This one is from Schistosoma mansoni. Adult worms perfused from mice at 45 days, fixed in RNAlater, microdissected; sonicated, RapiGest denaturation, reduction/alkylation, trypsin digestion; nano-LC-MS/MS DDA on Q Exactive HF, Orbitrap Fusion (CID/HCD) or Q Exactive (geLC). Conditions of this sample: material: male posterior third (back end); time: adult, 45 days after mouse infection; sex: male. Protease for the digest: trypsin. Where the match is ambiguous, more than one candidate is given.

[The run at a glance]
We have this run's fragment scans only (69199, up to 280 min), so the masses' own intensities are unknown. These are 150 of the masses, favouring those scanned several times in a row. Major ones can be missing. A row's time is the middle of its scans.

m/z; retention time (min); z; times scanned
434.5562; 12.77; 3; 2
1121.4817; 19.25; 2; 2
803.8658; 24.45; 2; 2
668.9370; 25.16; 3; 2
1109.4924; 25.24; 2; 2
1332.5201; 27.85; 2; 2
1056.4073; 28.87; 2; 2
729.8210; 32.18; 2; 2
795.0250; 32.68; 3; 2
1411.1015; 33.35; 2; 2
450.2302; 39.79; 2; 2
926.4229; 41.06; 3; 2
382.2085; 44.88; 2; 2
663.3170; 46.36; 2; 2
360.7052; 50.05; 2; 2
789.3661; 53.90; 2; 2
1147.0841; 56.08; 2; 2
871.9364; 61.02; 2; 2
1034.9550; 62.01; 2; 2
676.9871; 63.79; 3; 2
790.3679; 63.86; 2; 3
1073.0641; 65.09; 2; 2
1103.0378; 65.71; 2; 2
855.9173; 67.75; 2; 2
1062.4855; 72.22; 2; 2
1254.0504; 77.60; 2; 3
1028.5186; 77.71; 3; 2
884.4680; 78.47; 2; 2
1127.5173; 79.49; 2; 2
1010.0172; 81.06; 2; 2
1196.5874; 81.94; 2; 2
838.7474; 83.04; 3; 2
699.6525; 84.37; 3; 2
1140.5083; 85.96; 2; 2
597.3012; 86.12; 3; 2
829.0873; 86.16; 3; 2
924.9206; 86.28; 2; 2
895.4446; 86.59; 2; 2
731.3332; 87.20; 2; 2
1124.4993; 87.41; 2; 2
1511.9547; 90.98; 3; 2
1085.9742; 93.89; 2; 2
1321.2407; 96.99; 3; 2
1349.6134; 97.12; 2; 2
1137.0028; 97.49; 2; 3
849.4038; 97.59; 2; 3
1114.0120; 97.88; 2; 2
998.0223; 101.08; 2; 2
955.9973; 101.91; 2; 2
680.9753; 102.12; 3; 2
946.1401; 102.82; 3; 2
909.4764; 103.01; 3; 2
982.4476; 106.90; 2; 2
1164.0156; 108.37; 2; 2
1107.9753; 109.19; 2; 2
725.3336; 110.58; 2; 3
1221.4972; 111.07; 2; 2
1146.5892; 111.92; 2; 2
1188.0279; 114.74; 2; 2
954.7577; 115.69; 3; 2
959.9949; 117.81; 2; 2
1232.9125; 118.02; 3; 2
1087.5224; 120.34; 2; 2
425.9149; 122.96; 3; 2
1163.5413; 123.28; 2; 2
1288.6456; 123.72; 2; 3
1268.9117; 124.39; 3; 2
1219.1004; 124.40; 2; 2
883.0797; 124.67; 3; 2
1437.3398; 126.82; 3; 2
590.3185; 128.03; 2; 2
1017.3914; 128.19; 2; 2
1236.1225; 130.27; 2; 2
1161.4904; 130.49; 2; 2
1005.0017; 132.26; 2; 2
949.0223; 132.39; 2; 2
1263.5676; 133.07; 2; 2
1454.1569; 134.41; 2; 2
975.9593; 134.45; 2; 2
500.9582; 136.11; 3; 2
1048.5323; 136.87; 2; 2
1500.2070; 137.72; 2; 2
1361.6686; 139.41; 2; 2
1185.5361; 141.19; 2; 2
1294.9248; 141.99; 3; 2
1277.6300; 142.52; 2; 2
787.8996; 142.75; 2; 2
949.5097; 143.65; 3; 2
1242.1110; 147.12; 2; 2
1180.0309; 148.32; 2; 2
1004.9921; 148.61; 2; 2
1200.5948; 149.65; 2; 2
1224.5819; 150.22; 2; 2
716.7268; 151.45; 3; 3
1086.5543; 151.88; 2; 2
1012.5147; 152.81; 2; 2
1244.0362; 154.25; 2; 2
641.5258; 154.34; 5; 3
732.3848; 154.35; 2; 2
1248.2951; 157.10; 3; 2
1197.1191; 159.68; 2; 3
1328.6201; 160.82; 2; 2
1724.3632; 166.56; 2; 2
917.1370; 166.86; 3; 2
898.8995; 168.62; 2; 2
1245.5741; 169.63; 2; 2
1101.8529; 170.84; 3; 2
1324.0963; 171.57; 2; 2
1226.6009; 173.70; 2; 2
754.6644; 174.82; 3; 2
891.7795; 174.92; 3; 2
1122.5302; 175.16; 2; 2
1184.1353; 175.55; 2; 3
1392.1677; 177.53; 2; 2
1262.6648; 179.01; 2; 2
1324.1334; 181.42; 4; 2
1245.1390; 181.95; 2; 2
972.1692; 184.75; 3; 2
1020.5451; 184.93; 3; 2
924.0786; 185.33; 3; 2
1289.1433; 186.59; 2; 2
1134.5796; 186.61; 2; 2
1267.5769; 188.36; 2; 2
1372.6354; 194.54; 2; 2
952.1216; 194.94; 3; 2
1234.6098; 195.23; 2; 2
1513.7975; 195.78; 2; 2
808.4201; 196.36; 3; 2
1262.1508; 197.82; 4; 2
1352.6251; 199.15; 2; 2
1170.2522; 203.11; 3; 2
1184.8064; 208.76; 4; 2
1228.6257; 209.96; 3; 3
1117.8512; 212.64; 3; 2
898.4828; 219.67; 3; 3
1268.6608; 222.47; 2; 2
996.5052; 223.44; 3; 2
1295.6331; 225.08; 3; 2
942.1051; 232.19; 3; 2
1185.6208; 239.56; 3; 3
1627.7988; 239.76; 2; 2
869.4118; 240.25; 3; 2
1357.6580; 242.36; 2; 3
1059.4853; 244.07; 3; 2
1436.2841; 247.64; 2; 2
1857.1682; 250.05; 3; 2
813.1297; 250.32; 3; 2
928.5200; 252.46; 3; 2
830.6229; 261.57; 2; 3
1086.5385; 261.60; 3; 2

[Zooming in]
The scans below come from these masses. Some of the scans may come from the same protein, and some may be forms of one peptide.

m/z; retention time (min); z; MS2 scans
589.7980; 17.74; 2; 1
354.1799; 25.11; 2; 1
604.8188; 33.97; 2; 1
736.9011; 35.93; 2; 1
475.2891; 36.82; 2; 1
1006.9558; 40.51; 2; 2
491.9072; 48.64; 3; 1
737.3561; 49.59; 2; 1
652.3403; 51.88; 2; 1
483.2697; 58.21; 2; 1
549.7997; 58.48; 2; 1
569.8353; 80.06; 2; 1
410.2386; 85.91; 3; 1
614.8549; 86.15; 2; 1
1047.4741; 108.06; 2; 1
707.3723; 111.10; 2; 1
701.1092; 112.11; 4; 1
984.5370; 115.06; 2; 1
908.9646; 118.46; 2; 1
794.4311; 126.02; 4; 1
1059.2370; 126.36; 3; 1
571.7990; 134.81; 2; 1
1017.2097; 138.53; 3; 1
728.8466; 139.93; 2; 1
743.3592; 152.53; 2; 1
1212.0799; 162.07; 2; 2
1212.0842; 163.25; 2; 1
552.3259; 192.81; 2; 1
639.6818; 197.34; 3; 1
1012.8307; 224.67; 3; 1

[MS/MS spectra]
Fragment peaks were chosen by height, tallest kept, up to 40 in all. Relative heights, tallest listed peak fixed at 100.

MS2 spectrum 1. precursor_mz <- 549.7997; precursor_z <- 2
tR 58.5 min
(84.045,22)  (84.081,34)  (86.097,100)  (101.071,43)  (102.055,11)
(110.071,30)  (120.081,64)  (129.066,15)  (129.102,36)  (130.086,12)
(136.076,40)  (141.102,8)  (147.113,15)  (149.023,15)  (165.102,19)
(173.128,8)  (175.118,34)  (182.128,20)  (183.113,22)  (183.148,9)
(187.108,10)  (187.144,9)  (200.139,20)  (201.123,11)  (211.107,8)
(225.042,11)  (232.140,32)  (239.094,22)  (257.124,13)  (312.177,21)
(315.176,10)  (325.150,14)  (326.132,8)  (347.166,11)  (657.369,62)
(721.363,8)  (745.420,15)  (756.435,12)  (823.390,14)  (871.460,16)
Hits:
1) QVDVPTLNGR 99%
Explained peaks:
84.05  Imm-Q-NH3
86.10  Imm-L/I
101.07  a1
175.12  y1
200.14  a2
211.11  b2-NH3
232.14  y2
325.15  b3-H2O
326.13  b3-NH3
657.37  y6
756.44  y7
871.46  y8

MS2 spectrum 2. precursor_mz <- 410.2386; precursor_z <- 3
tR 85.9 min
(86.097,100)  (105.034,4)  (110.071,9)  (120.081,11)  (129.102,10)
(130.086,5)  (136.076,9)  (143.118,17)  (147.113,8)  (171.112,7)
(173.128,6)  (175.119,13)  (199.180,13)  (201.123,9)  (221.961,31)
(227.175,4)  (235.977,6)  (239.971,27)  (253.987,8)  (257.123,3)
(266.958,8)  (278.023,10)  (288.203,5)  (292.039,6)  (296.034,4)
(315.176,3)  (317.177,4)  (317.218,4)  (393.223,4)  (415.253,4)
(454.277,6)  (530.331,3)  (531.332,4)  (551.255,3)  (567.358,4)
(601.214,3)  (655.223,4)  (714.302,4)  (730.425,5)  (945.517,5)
Hits:
1) LGLGSAYLHGLK 99%
Explained peaks:
86.10  Imm-L/I
110.07  Imm-H
129.10  y1-H2O
130.09  y1-NH3
136.08  Imm-Y
143.12  a2
147.11  y1
171.11  b2
317.22  y3
454.28  y4
567.36  y5
730.43  y6
945.52  y9

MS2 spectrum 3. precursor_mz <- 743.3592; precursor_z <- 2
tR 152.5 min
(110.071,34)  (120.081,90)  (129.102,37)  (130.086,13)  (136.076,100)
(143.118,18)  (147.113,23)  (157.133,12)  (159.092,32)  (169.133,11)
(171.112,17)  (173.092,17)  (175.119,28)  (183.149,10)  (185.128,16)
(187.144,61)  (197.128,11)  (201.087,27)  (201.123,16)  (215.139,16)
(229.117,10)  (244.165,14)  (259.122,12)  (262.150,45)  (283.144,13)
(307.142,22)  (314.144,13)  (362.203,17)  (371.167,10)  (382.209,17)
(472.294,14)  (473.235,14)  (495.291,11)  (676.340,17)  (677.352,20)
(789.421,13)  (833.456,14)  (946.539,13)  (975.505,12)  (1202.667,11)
Hits:
1) EAYFWLWQNTK 99%
Explained peaks:
120.08  Imm-F
129.10  y1-H2O
130.09  y1-NH3
136.08  Imm-Y
147.11  y1
159.09  Imm-W
173.09  a2
201.09  b2
362.20  y3
473.24  y4-NH3
676.34  y5
789.42  y6
975.51  y7

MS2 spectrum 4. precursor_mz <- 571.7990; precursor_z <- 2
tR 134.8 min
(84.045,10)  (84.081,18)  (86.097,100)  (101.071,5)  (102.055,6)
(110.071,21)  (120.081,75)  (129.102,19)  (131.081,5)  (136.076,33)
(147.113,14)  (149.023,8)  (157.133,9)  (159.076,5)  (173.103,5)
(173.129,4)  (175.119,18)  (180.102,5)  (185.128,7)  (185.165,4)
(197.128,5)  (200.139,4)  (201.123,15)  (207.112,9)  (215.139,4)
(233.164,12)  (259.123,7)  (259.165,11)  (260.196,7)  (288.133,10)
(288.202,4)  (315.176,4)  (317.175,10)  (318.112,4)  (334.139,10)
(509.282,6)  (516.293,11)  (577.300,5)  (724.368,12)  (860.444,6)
Hits:
1) ASFIFGEMLK 99%
Explained peaks:
84.05  Imm-E-H2O
84.08  Imm-K-NH3
86.10  Imm-L/I
102.06  Imm-E
120.08  Imm-F
129.10  y1-H2O
131.08  a2
147.11  y1
159.08  b2
260.20  y2
288.13  b3-H2O
318.11  internal GEM
334.14  internal FGE
577.30  y5
724.37  y6

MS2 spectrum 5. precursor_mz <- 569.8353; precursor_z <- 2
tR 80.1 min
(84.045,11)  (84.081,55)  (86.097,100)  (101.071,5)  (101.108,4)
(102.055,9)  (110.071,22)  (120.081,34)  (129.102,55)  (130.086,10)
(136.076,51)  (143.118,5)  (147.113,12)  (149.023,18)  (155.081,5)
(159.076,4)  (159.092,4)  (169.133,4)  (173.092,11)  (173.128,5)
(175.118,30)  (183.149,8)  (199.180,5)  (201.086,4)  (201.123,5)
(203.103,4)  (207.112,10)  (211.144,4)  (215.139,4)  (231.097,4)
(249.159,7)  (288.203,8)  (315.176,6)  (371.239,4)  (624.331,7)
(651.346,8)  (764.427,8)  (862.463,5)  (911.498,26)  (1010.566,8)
Hits:
1) KVFLTFVER 99%
Explained peaks:
84.05  Imm-E-H2O
84.08  Imm-K-NH3
86.10  Imm-L/I
101.11  a1
102.06  Imm-E
120.08  Imm-F
175.12  y1
211.14  b2-NH3
651.35  y5
764.43  y6
911.50  y7
1010.57  y8

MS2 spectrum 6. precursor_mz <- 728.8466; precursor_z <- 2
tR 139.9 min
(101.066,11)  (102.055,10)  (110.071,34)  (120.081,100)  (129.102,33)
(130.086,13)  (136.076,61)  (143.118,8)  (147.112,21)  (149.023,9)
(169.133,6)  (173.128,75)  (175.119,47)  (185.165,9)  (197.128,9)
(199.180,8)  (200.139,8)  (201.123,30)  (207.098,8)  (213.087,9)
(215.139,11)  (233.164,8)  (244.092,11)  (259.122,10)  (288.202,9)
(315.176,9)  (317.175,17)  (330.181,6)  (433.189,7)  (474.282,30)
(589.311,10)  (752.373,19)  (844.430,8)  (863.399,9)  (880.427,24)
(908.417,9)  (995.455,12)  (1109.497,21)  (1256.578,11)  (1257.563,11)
Hits:
1) SIFNDQYDWIR 99%
Explained peaks:
120.08  Imm-F
136.08  Imm-Y
173.13  a2
175.12  y1
201.12  b2
244.09  internal DQ
288.20  y2
330.18  b3-H2O
474.28  y3
589.31  y4
752.37  y5
863.40  y6-NH3
880.43  y6
995.46  y7
1109.50  y8
1256.58  y9

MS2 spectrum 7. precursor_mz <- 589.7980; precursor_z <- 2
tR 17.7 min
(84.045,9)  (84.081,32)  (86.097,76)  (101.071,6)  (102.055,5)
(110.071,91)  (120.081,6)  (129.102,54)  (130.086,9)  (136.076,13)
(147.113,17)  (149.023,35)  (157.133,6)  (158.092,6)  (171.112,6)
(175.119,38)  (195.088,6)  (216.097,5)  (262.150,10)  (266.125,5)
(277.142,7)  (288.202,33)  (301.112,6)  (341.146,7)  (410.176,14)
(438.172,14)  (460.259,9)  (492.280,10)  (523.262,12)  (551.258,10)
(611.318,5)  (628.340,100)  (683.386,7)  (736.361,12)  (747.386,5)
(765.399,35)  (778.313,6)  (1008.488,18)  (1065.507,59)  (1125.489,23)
Hits:
1) IGGGEHPNEIR 99%
Explained peaks:
84.05  Imm-E-H2O
86.10  Imm-L/I
102.06  Imm-E
110.07  Imm-H
158.09  y1-NH3
171.11  b2
175.12  y1
288.20  y2
301.11  internal GGGE
341.15  internal PNE
523.26  a6
551.26  b6
611.32  y5-NH3
628.34  y5
747.39  y6-H2O
765.40  y6
1008.49  y9
1065.51  y10

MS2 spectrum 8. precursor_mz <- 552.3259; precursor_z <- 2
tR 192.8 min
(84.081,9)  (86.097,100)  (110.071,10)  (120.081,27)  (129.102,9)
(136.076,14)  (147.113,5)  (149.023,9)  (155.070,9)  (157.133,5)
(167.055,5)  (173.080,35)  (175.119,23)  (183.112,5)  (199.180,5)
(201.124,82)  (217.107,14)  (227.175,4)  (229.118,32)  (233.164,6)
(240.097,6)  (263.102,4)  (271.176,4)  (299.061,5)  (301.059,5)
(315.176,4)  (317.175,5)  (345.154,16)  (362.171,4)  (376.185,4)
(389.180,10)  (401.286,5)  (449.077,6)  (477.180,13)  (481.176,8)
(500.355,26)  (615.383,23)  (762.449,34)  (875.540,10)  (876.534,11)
Hits:
1) DLLFDVLLR 99%
Explained peaks:
86.10  Imm-L/I
120.08  Imm-F
175.12  y1
199.18  internal LL-CO
201.12  a2
227.18  internal LL
229.12  b2
263.10  internal FD
271.18  y2-NH3
362.17  internal FDV
376.19  internal LFD
401.29  y3
500.36  y4
615.38  y5
762.45  y6
875.54  y7

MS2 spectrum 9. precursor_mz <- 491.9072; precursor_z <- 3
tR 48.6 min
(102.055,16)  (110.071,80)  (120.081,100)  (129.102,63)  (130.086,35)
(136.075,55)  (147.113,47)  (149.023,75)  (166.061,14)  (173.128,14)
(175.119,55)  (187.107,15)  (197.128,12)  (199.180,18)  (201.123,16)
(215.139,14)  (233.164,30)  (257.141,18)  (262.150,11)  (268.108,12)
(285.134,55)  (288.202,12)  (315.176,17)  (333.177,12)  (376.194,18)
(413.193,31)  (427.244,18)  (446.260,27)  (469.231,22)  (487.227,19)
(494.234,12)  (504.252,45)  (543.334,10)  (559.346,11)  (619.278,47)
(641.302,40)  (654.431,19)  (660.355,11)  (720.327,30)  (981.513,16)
Hits:
1) FHQLDITDQNSR 99%
Explained peaks:
110.07  Imm-H
120.08  Imm-F
175.12  y1
197.13  internal IT-H2O
215.14  internal IT
257.14  a2
262.15  y2
285.13  b2
376.19  y3
413.19  b3
487.23  y4-NH3
494.23  internal HQLD
504.25  y4
619.28  y5
641.30  b5
720.33  y6

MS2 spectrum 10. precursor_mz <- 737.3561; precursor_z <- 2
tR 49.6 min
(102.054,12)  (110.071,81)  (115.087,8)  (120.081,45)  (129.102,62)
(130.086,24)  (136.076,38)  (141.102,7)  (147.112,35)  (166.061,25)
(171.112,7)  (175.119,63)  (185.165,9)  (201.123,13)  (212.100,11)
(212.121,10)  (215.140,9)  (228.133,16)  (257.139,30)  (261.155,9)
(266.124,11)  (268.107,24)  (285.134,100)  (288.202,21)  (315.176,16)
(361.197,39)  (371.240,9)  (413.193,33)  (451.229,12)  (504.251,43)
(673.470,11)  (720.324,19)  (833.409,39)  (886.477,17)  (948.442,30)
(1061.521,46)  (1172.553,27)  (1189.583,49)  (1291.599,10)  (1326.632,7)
Same neutral mass as scan 9, in a different charge state. Recurring here: that scan's b2, b3, y1, y4 and y6.
Hits:
1) FHQLDITDQNSR 99%
Explained peaks:
110.07  Imm-H
120.08  Imm-F
175.12  y1
215.14  internal IT
257.14  a2
266.12  internal HQ
285.13  b2
413.19  b3
504.25  y4
720.32  y6
833.41  y7
948.44  y8
1061.52  y9
1172.55  y10-NH3
1189.58  y10
1326.63  y11

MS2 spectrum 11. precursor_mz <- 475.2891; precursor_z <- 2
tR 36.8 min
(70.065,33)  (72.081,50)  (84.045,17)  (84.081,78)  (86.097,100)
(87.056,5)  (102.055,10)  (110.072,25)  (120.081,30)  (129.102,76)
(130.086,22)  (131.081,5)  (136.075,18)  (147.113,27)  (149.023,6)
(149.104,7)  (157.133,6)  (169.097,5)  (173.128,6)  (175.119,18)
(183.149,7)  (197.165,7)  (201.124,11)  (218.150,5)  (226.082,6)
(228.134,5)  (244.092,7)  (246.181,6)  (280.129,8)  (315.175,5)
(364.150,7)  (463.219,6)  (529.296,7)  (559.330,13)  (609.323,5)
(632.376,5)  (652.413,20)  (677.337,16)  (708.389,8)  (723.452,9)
Hits:
1) KLVSEFVK 99%
Explained peaks:
72.08  Imm-V
84.05  Imm-E-H2O
84.08  Imm-K-NH3
86.10  Imm-L/I
102.06  Imm-E
120.08  Imm-F
129.10  y1-H2O
130.09  y1-NH3
147.11  y1
246.18  y2
364.15  internal SEF
463.22  internal VSEF
609.32  y5
708.39  y6

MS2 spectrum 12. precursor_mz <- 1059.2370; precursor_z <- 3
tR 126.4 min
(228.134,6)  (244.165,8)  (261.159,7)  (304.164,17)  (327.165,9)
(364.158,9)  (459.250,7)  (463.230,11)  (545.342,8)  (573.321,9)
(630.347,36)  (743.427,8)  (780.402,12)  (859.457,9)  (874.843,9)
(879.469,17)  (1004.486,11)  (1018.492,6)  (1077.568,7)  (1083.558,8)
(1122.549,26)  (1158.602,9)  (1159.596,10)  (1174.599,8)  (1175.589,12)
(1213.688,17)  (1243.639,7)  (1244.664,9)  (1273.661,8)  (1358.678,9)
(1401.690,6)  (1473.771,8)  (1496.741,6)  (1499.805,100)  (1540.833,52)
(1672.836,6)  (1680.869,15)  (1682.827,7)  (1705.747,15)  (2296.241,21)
Hits:
1) FGVLPEHVPTVGC[Carbamidomethyl]LKPGIVAVTENDGNVKK isolated at M+1 90%
Explained peaks:
304.16  b3
364.16  internal PEH
463.23  internal PEHV
545.34  y5
780.40  b7
879.47  b8
1004.49  y9
1077.57  b10
1174.60  y11
1273.66  y12
1540.83  y15
2296.24  y22

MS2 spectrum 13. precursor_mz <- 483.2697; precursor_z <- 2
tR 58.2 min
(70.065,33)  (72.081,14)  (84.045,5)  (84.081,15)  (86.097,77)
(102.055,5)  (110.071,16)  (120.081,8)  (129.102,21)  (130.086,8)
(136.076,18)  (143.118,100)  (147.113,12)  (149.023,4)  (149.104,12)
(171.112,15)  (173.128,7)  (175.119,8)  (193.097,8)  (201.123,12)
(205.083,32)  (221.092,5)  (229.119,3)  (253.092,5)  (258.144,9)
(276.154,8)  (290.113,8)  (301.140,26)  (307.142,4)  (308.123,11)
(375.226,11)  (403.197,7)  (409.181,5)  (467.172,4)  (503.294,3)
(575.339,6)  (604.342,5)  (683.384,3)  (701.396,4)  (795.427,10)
Hits:
1) GIGYSIVEK 99%
Explained peaks:
72.08  Imm-V
84.05  Imm-E-H2O
84.08  Imm-K-NH3
86.10  Imm-L/I
102.06  Imm-E
129.10  y1-H2O
130.09  y1-NH3
136.08  Imm-Y
143.12  a2
147.11  y1
171.11  b2
173.13  internal SI-CO
193.10  internal GY-CO
201.12  internal SI
221.09  internal GY
229.12  internal VE
258.14  y2-H2O
276.15  y2
290.11  internal GYS-H2O
308.12  internal GYS
375.23  y3
575.34  y5
795.43  y7
Another precursor seems to contribute: GVHDLEPPTGSIAR, 3+, precursor 483.59. Ions: y1 175.12, b4 409.18, y5 503.29, y6 604.34, y7 701.40

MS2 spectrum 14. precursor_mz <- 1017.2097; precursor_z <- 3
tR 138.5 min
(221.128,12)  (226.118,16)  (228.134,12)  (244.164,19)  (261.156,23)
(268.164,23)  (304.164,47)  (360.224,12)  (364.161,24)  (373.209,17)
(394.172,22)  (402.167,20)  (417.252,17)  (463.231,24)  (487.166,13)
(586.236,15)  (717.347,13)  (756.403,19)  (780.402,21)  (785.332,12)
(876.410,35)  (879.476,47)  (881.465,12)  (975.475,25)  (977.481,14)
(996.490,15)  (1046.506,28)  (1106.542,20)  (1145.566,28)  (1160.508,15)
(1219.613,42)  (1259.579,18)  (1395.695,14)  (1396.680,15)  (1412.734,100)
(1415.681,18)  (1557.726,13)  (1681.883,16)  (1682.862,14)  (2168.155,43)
Hits:
1) FGVLPEHVPTVGC[Carbamidomethyl]LKPGIVAVTENDGNVK isolated at M+3 90%
Explained peaks:
268.16  internal PGI
304.16  b3
360.22  y3
364.16  internal PEH
417.25  b4
463.23  internal PEHV
780.40  b7
876.41  y8
879.48  b8
975.48  y9
1046.51  y10
1145.57  y11
1395.70  y14-NH3
1412.73  y14
2168.16  y21

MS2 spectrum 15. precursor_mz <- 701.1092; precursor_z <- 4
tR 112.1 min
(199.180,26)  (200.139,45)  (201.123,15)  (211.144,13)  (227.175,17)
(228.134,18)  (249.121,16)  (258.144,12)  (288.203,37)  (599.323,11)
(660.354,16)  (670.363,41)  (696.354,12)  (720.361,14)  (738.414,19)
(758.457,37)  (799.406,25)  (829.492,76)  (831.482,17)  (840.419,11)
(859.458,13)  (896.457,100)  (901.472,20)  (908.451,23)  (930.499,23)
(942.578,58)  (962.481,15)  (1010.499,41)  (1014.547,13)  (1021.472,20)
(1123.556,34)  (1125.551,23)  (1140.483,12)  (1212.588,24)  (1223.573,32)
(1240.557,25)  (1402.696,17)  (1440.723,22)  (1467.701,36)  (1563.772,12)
Hits:
1) NISAYHIHTEGPFPIINPEASSHIR isolated at M+1 90%
Explained peaks:
200.14  a2
228.13  b2
288.20  y2
599.32  y5
670.36  y6
696.35  prec-H2O++++
799.41  b7
896.46  y8
1010.50  y9
1223.57  b11
1467.70  b13

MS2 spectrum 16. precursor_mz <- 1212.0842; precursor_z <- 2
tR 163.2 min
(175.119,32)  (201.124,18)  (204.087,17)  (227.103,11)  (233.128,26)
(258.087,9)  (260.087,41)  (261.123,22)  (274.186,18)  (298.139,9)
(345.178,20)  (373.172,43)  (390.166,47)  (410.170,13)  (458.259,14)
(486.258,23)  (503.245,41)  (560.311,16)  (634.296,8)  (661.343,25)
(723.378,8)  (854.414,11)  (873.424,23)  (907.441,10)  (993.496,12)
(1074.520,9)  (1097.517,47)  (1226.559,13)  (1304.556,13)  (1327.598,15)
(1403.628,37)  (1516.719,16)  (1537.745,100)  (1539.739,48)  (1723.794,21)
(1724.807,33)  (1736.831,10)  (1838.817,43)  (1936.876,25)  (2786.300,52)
Hits:
1) SGFPYELIIVDDNSPDGTGEVAK 90%
Explained peaks:
201.12  y2-NH3
486.26  y5-NH3
661.34  y7
873.42  y9
907.44  b8
1074.52  y11
1304.56  y13
1403.63  y14
1516.72  y15
Another precursor seems to contribute: SGDIIVNGEPITEGWMYGTVQR, 2+, precursor 1211.59. Ions: y1 175.12, b3 260.09, b4 373.17, y5 560.31, y6 723.38, y7 854.41, y9 1097.52, y10 1226.56, y11 1327.60, y13 1537.75, y15 1723.79

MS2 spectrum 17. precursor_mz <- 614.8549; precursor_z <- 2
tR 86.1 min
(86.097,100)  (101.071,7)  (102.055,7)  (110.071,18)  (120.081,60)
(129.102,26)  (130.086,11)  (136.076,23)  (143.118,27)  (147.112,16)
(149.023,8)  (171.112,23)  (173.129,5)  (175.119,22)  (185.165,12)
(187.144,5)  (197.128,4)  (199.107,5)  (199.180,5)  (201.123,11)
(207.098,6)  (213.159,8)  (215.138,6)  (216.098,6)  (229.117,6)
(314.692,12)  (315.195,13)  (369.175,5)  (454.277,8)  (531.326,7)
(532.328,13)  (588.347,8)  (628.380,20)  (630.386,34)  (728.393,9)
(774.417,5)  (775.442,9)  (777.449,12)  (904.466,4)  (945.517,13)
The same neutral mass as scan 2, at another charge and at about the same time. Recurring here: that scan's b2, y1, y4 and y9.
Hits:
1) LGLGSAYLHGLK 90%
Explained peaks:
86.10  Imm-L/I
110.07  Imm-H
129.10  y1-H2O
130.09  y1-NH3
136.08  Imm-Y
143.12  a2
147.11  y1
171.11  b2
216.10  internal GSA
454.28  y4
775.44  b8
945.52  y9

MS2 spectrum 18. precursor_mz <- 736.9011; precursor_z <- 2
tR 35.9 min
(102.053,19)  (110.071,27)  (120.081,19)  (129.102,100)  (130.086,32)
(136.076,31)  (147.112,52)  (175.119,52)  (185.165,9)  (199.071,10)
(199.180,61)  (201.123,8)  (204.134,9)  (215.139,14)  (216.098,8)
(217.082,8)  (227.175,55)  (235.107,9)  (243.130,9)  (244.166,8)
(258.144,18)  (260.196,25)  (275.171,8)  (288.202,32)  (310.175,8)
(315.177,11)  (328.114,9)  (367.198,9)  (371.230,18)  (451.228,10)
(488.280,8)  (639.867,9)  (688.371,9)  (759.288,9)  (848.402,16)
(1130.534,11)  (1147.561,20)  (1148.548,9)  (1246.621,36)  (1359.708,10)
Hits:
1) ILVGNKNESEELK 99%
Explained peaks:
102.05  Imm-E
129.10  y1-H2O
130.09  y1-NH3
147.11  y1
199.07  internal ES-H2O
199.18  a2
217.08  internal ES
227.18  b2
260.20  y2
371.23  y3-H2O
848.40  y7
1130.53  y10-NH3
1147.56  y10
1246.62  y11
1359.71  y12

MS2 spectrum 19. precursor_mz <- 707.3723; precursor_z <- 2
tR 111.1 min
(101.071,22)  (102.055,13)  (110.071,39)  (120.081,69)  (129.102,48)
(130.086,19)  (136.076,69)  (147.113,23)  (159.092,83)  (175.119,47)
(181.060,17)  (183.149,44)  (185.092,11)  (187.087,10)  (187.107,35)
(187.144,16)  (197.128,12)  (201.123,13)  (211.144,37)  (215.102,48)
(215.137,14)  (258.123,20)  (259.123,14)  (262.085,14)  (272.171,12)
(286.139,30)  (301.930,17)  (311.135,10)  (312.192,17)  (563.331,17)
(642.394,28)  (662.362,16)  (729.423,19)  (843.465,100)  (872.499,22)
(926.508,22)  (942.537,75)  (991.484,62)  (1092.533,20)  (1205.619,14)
Hits:
1) DVAWVNSPSVIAR 90%
Explained peaks:
159.09  Imm-W
175.12  y1
187.11  a2
215.10  b2
286.14  b3
642.39  y6
729.42  y7
843.47  y8
942.54  y9

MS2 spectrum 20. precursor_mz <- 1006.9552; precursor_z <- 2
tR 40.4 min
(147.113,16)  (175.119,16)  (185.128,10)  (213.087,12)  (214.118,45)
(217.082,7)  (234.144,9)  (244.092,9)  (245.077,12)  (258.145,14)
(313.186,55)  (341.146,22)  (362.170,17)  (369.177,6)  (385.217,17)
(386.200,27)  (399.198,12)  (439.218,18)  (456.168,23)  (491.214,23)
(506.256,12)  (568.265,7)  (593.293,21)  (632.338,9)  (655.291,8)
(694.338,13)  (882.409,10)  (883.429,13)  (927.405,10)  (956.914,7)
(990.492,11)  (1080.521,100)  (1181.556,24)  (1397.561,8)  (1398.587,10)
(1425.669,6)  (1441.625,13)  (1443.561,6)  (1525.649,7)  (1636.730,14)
Hits:
1) VNYPDQDTPTSTTSGSQSK 99%
Explained peaks:
147.11  y1
214.12  b2
234.14  y2
341.15  internal PDQ
456.17  internal PDQD
506.26  y5
593.29  y6
694.34  y7
882.41  y9
1080.52  y11
1181.56  y12
1636.73  y16

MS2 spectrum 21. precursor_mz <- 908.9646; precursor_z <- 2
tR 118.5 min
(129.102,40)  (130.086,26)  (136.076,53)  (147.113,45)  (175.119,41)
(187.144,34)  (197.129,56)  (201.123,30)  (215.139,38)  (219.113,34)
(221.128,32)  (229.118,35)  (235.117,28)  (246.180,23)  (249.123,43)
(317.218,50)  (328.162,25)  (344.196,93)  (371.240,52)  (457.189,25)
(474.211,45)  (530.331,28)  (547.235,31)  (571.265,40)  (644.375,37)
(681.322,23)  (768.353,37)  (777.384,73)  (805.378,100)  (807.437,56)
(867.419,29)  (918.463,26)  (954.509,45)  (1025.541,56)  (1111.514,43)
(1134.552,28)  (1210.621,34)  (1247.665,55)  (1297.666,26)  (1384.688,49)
Hits:
1) LTFASSGQAFYNNVAVK 99%
Explained peaks:
129.10  y1-H2O
130.09  y1-NH3
136.08  Imm-Y
147.11  y1
187.14  a2
197.13  b2-H2O
215.14  b2
219.11  internal FA
221.13  internal TF-CO
246.18  y2
249.12  internal TF
317.22  y3
328.16  internal NNV
344.20  b3-H2O
530.33  y5
644.38  y6
807.44  y7
954.51  y8
1025.54  y9
1210.62  y11
1297.67  y12
1384.69  y13

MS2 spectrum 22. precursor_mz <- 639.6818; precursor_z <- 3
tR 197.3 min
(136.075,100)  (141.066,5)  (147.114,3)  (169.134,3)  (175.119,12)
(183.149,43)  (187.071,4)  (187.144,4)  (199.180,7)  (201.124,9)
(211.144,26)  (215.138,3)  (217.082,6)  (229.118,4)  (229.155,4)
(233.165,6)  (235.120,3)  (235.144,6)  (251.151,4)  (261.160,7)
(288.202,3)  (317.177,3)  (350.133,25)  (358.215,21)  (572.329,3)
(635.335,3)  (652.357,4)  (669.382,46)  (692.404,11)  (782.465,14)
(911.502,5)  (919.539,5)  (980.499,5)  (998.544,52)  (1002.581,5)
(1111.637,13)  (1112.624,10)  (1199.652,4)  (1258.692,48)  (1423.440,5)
Hits:
1) ADYVPIFLSEIPHLFR 99%
Explained peaks:
136.08  Imm-Y
175.12  y1
183.15  internal PI-CO
187.07  b2
201.12  internal LS
211.14  internal PI
217.08  internal SE
233.17  internal IF-CO
235.12  internal PH
251.15  internal HL
261.16  internal IF
350.13  b3
358.22  internal PIF
572.33  y4
652.36  y5-NH3
669.38  y5
782.47  y6
911.50  y7
998.54  y8
1258.69  y10

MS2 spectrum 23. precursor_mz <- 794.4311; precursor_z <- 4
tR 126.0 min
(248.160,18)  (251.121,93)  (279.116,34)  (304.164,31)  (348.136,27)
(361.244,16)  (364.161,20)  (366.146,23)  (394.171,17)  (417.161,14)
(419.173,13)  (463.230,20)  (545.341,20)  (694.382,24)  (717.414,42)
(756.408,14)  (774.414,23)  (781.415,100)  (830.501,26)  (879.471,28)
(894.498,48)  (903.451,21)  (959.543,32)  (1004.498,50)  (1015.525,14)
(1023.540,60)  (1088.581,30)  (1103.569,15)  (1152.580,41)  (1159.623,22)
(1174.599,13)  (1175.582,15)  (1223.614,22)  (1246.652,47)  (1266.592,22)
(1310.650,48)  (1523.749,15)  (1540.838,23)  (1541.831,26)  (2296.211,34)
Hits:
1) FGVLPEHVPTVGC[Carbamidomethyl]LKPGIVAVTENDGNVKK 90%
Explained peaks:
304.16  b3
364.16  internal PEH
463.23  internal PEHV
545.34  y5
756.41  y7-H2O
774.41  y7
879.47  b8
903.45  y8
1004.50  y9
1103.57  y10
1174.60  y11
1540.84  y15
1541.83  y15 13C
2296.21  y22
Another precursor seems to contribute: MFSAEEISSM[Oxidation]VLTK, 2+, precursor 794.88. Ions: y2 248.16, b2 279.12, y3 361.24, b3 366.15, y6 694.38, y7 781.42, y8 894.50, y9 1023.54, y10 1152.58, y11 1223.61, y12 1310.65

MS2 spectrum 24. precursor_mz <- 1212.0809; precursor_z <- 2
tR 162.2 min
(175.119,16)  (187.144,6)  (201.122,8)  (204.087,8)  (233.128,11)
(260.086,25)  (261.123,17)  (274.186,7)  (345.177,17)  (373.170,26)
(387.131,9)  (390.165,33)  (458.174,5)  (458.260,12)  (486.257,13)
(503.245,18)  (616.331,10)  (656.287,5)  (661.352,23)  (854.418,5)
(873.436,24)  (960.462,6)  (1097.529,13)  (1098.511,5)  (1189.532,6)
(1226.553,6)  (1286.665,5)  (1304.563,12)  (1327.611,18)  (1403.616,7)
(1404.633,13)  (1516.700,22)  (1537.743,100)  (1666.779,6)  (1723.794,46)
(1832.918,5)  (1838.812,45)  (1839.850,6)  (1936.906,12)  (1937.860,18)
Same precursor as scan 16. Recurring here: scan 16's y7, y9, y13, y14 and y15.
Hits:
1) SGFPYELIIVDDNSPDGTGEVAK 90%
Explained peaks:
201.12  y2-NH3
486.26  y5-NH3
661.35  y7
873.44  y9
960.46  y10
1189.53  y12
1304.56  y13
1403.62  y14
1516.70  y15
Another precursor seems to contribute: SGDIIVNGEPITEGWMYGTVQR, 2+, precursor 1211.59. Ions: y1 175.12, b3 260.09, b4 373.17, y7 854.42, y10 1226.55, y11 1327.61, y13 1537.74, y14 1666.78

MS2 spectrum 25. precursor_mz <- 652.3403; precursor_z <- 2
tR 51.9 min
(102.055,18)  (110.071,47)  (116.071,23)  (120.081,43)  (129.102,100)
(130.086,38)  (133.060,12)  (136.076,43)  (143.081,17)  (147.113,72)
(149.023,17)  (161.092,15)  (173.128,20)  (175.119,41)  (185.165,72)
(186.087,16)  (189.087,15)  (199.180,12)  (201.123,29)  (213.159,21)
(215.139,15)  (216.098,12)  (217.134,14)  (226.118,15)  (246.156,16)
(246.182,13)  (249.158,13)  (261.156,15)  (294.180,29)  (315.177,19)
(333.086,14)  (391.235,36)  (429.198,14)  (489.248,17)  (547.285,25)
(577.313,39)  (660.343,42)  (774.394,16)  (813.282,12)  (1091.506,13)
Hits:
1) LVDC[Carbamidomethyl]GVITNANK 90%
Explained peaks:
129.10  y1-H2O
130.09  y1-NH3
147.11  y1
185.17  a2
213.16  b2
261.16  y2
333.09  internal DC[Carbamidomethyl]G
547.29  y5
1091.51  y10

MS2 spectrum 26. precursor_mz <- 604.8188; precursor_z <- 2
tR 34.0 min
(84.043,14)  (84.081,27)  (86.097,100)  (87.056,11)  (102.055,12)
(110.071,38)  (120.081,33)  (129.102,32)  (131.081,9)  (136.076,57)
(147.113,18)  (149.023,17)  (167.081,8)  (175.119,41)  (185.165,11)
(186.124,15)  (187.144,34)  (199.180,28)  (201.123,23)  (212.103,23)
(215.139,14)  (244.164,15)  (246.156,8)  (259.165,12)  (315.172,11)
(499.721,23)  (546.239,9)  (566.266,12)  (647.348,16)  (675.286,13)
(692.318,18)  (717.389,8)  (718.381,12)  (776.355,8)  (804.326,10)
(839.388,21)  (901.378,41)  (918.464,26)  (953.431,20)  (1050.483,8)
Hits:
1) LLSTM[Oxidation]SAQSVR 60%
Explained peaks:
84.04  Imm-Q-NH3
86.10  Imm-L/I
175.12  y1
199.18  a2
315.17  y6-H2O++
647.35  y6
918.46  y9-CH4SO
Another precursor seems to contribute: SAPNFSETEAR, 2+, precursor 604.78. Ions: y2 246.16, y6 692.32, y7 839.39, y8 953.43, y9 1050.48

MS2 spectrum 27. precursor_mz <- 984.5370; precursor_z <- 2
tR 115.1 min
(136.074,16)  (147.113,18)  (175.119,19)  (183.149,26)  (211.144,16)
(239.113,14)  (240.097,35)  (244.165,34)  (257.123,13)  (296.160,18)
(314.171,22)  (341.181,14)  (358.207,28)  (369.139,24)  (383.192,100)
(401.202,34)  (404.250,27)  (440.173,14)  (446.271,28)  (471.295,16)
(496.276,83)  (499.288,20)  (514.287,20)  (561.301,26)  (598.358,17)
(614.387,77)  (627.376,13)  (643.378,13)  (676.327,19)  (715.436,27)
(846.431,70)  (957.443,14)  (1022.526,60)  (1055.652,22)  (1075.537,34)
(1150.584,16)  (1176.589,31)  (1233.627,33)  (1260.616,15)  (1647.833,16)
Hits:
1) QQEAQQTVVQLTPISGLK 90%
Explained peaks:
147.11  y1
239.11  b2-H2O
240.10  b2-NH3
257.12  b2
369.14  b3-NH3
404.25  y4
440.17  b4-NH3
614.39  y6
715.44  y7
1055.65  y10

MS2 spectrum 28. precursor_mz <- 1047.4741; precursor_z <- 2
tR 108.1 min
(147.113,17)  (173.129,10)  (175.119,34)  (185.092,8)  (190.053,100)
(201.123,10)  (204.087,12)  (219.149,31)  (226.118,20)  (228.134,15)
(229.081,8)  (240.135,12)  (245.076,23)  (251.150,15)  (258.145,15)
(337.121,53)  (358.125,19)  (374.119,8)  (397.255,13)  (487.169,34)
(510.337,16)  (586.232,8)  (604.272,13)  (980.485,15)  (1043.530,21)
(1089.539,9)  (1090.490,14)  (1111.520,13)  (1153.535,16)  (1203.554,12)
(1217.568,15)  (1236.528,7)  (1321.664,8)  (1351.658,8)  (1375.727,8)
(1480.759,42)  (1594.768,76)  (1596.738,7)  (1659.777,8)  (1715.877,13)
Hits:
1) [Acetyl]-M[Oxidation]FVPQM[Oxidation]DQTETSDIHLK 90%
Explained peaks:
147.11  y1
190.05  b1
337.12  b2
397.26  y3
510.34  y4
1043.53  y9
1594.77  y14-CH4SO

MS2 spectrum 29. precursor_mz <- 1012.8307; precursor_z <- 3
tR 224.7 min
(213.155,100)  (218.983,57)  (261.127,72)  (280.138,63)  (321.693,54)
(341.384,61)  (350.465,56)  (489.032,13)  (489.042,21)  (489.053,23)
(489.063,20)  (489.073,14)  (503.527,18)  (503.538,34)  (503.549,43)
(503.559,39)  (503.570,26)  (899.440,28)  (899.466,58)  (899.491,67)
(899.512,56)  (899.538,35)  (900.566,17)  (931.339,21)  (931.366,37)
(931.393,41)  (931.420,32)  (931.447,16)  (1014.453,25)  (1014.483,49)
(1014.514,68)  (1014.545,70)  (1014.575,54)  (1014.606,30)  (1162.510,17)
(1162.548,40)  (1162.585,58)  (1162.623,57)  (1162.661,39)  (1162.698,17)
Hits: no confident match

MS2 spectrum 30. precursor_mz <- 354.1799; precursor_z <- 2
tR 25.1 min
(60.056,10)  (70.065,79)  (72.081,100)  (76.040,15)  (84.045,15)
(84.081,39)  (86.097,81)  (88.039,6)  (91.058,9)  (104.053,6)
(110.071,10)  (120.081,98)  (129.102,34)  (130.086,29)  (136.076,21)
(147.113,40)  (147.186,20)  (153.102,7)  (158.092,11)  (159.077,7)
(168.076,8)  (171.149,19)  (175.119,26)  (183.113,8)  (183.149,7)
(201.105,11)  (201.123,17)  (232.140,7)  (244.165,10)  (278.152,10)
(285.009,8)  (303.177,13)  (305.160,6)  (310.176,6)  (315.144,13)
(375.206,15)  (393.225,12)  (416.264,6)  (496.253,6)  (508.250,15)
Hits: unknown

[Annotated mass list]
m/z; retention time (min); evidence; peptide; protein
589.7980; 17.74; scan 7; IGGGEHPNEIR; dolichyl-diphosphooligosaccharide--protein glycotransferase (G4LZ93)
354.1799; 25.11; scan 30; no label; -
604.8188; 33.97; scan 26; LLSTM[Oxidation]SAQSVR (uncertain); type I protein arginine methyltransferase (A0A5K4FBJ5), if the peptide is right
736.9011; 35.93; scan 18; ILVGNKNESEELK; Putative rab15, 13, 10, 1, 35, 5, and (A0A3Q0KM10)
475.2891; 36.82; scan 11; KLVSEFVK; carbonyl reductase (NADPH) (G4VQT7)
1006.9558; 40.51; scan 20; VNYPDQDTPTSTTSGSQSK; dolichyl-diphosphooligosaccharide--protein glycotransferase (G4LZ93)
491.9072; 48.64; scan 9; FHQLDITDQNSR; carbonyl reductase (NADPH) (G4VQT7)
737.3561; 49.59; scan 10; FHQLDITDQNSR; carbonyl reductase (NADPH) (G4VQT7)
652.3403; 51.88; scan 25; LVDC[Carbamidomethyl]GVITNANK; Acetyl-CoA hydrolase (G4V5J1)
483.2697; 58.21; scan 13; GIGYSIVEK; carbonyl reductase (NADPH) (G4VQT7)
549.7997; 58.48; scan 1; QVDVPTLNGR; F-ATPase delta subunit (C4QJA1)
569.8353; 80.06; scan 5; KVFLTFVER; carbonyl reductase (NADPH) (G4VQT7)
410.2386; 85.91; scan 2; LGLGSAYLHGLK; DPM
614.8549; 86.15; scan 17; LGLGSAYLHGLK; DPM
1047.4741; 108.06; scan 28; [Acetyl]-M[Oxidation]FVPQM[Oxidation]DQTETSDIHLK; Putative rab15, 13, 10, 1, 35, 5, and (A0A3Q0KM10)
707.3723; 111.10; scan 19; DVAWVNSPSVIAR; Acetyl-CoA hydrolase (G4V5J1)
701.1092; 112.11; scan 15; NISAYHIHTEGPFPIINPEASSHIR isolated at M+1; Acetyl-CoA hydrolase (G4V5J1)
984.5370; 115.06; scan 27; QQEAQQTVVQLTPISGLK; Putative rab15, 13, 10, 1, 35, 5, and (A0A3Q0KM10)
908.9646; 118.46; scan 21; LTFASSGQAFYNNVAVK; F-ATPase delta subunit (C4QJA1)
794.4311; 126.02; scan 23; FGVLPEHVPTVGC[Carbamidomethyl]LKPGIVAVTENDGNVKK; F-ATPase delta subunit (C4QJA1)
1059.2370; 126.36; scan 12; FGVLPEHVPTVGC[Carbamidomethyl]LKPGIVAVTENDGNVKK isolated at M+1; F-ATPase delta subunit (C4QJA1)
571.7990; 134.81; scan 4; ASFIFGEMLK; carbonyl reductase (NADPH) (G4VQT7)
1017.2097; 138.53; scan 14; FGVLPEHVPTVGC[Carbamidomethyl]LKPGIVAVTENDGNVK isolated at M+3; F-ATPase delta subunit (C4QJA1)
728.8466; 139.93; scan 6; SIFNDQYDWIR; type I protein arginine methyltransferase (A0A5K4FBJ5)
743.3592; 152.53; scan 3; EAYFWLWQNTK; dolichyl-diphosphooligosaccharide--protein glycotransferase (G4LZ93)
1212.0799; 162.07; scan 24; SGFPYELIIVDDNSPDGTGEVAK; DPM
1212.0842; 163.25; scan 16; SGFPYELIIVDDNSPDGTGEVAK; DPM
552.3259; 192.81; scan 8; DLLFDVLLR; Anion exchange protein (G4VMR3)
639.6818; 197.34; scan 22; ADYVPIFLSEIPHLFR; Acetyl-CoA hydrolase (G4V5J1)
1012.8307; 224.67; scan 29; no label; -

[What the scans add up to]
- Scans 1, 12, 14, 21 and 23: 4 peptides of F-ATPase delta subunit (C4QJA1). These scans cover residues 30-86 of its 161 residues.
- Scans 2, 16, 17 and 24: 2 peptides of Dolichol-phosphate mannosyltransferase subunit 1 (DPM, Q9GYZ1). These scans cover residues 31-53 and 73-84 of its 237 residues.
- Scans 3, 7 and 20: 3 peptides of dolichyl-diphosphooligosaccharide--protein glycotransferase (G4LZ93). These scans cover residues 470-488, 550-560 and 645-655 of its 772 residues.
- Scans 4, 5, 9, 10, 11 and 13: 5 peptides of carbonyl reductase (NADPH) (G4VQT7). These scans cover residues 12-20, 59-79, 170-177 and 204-213 of its 277 residues.
- Scans 15, 19, 22 and 25: 4 peptides of Acetyl-CoA hydrolase (G4V5J1). These scans cover residues 97-121, 140-155, 293-304 and 336-348 of its 483 residues.
- Scans 18, 27 and 28: 3 peptides of Putative rab15, 13, 10, 1, 35, 5, and (A0A3Q0KM10). These scans cover residues 1-17, 124-136 and 187-204 of its 214 residues.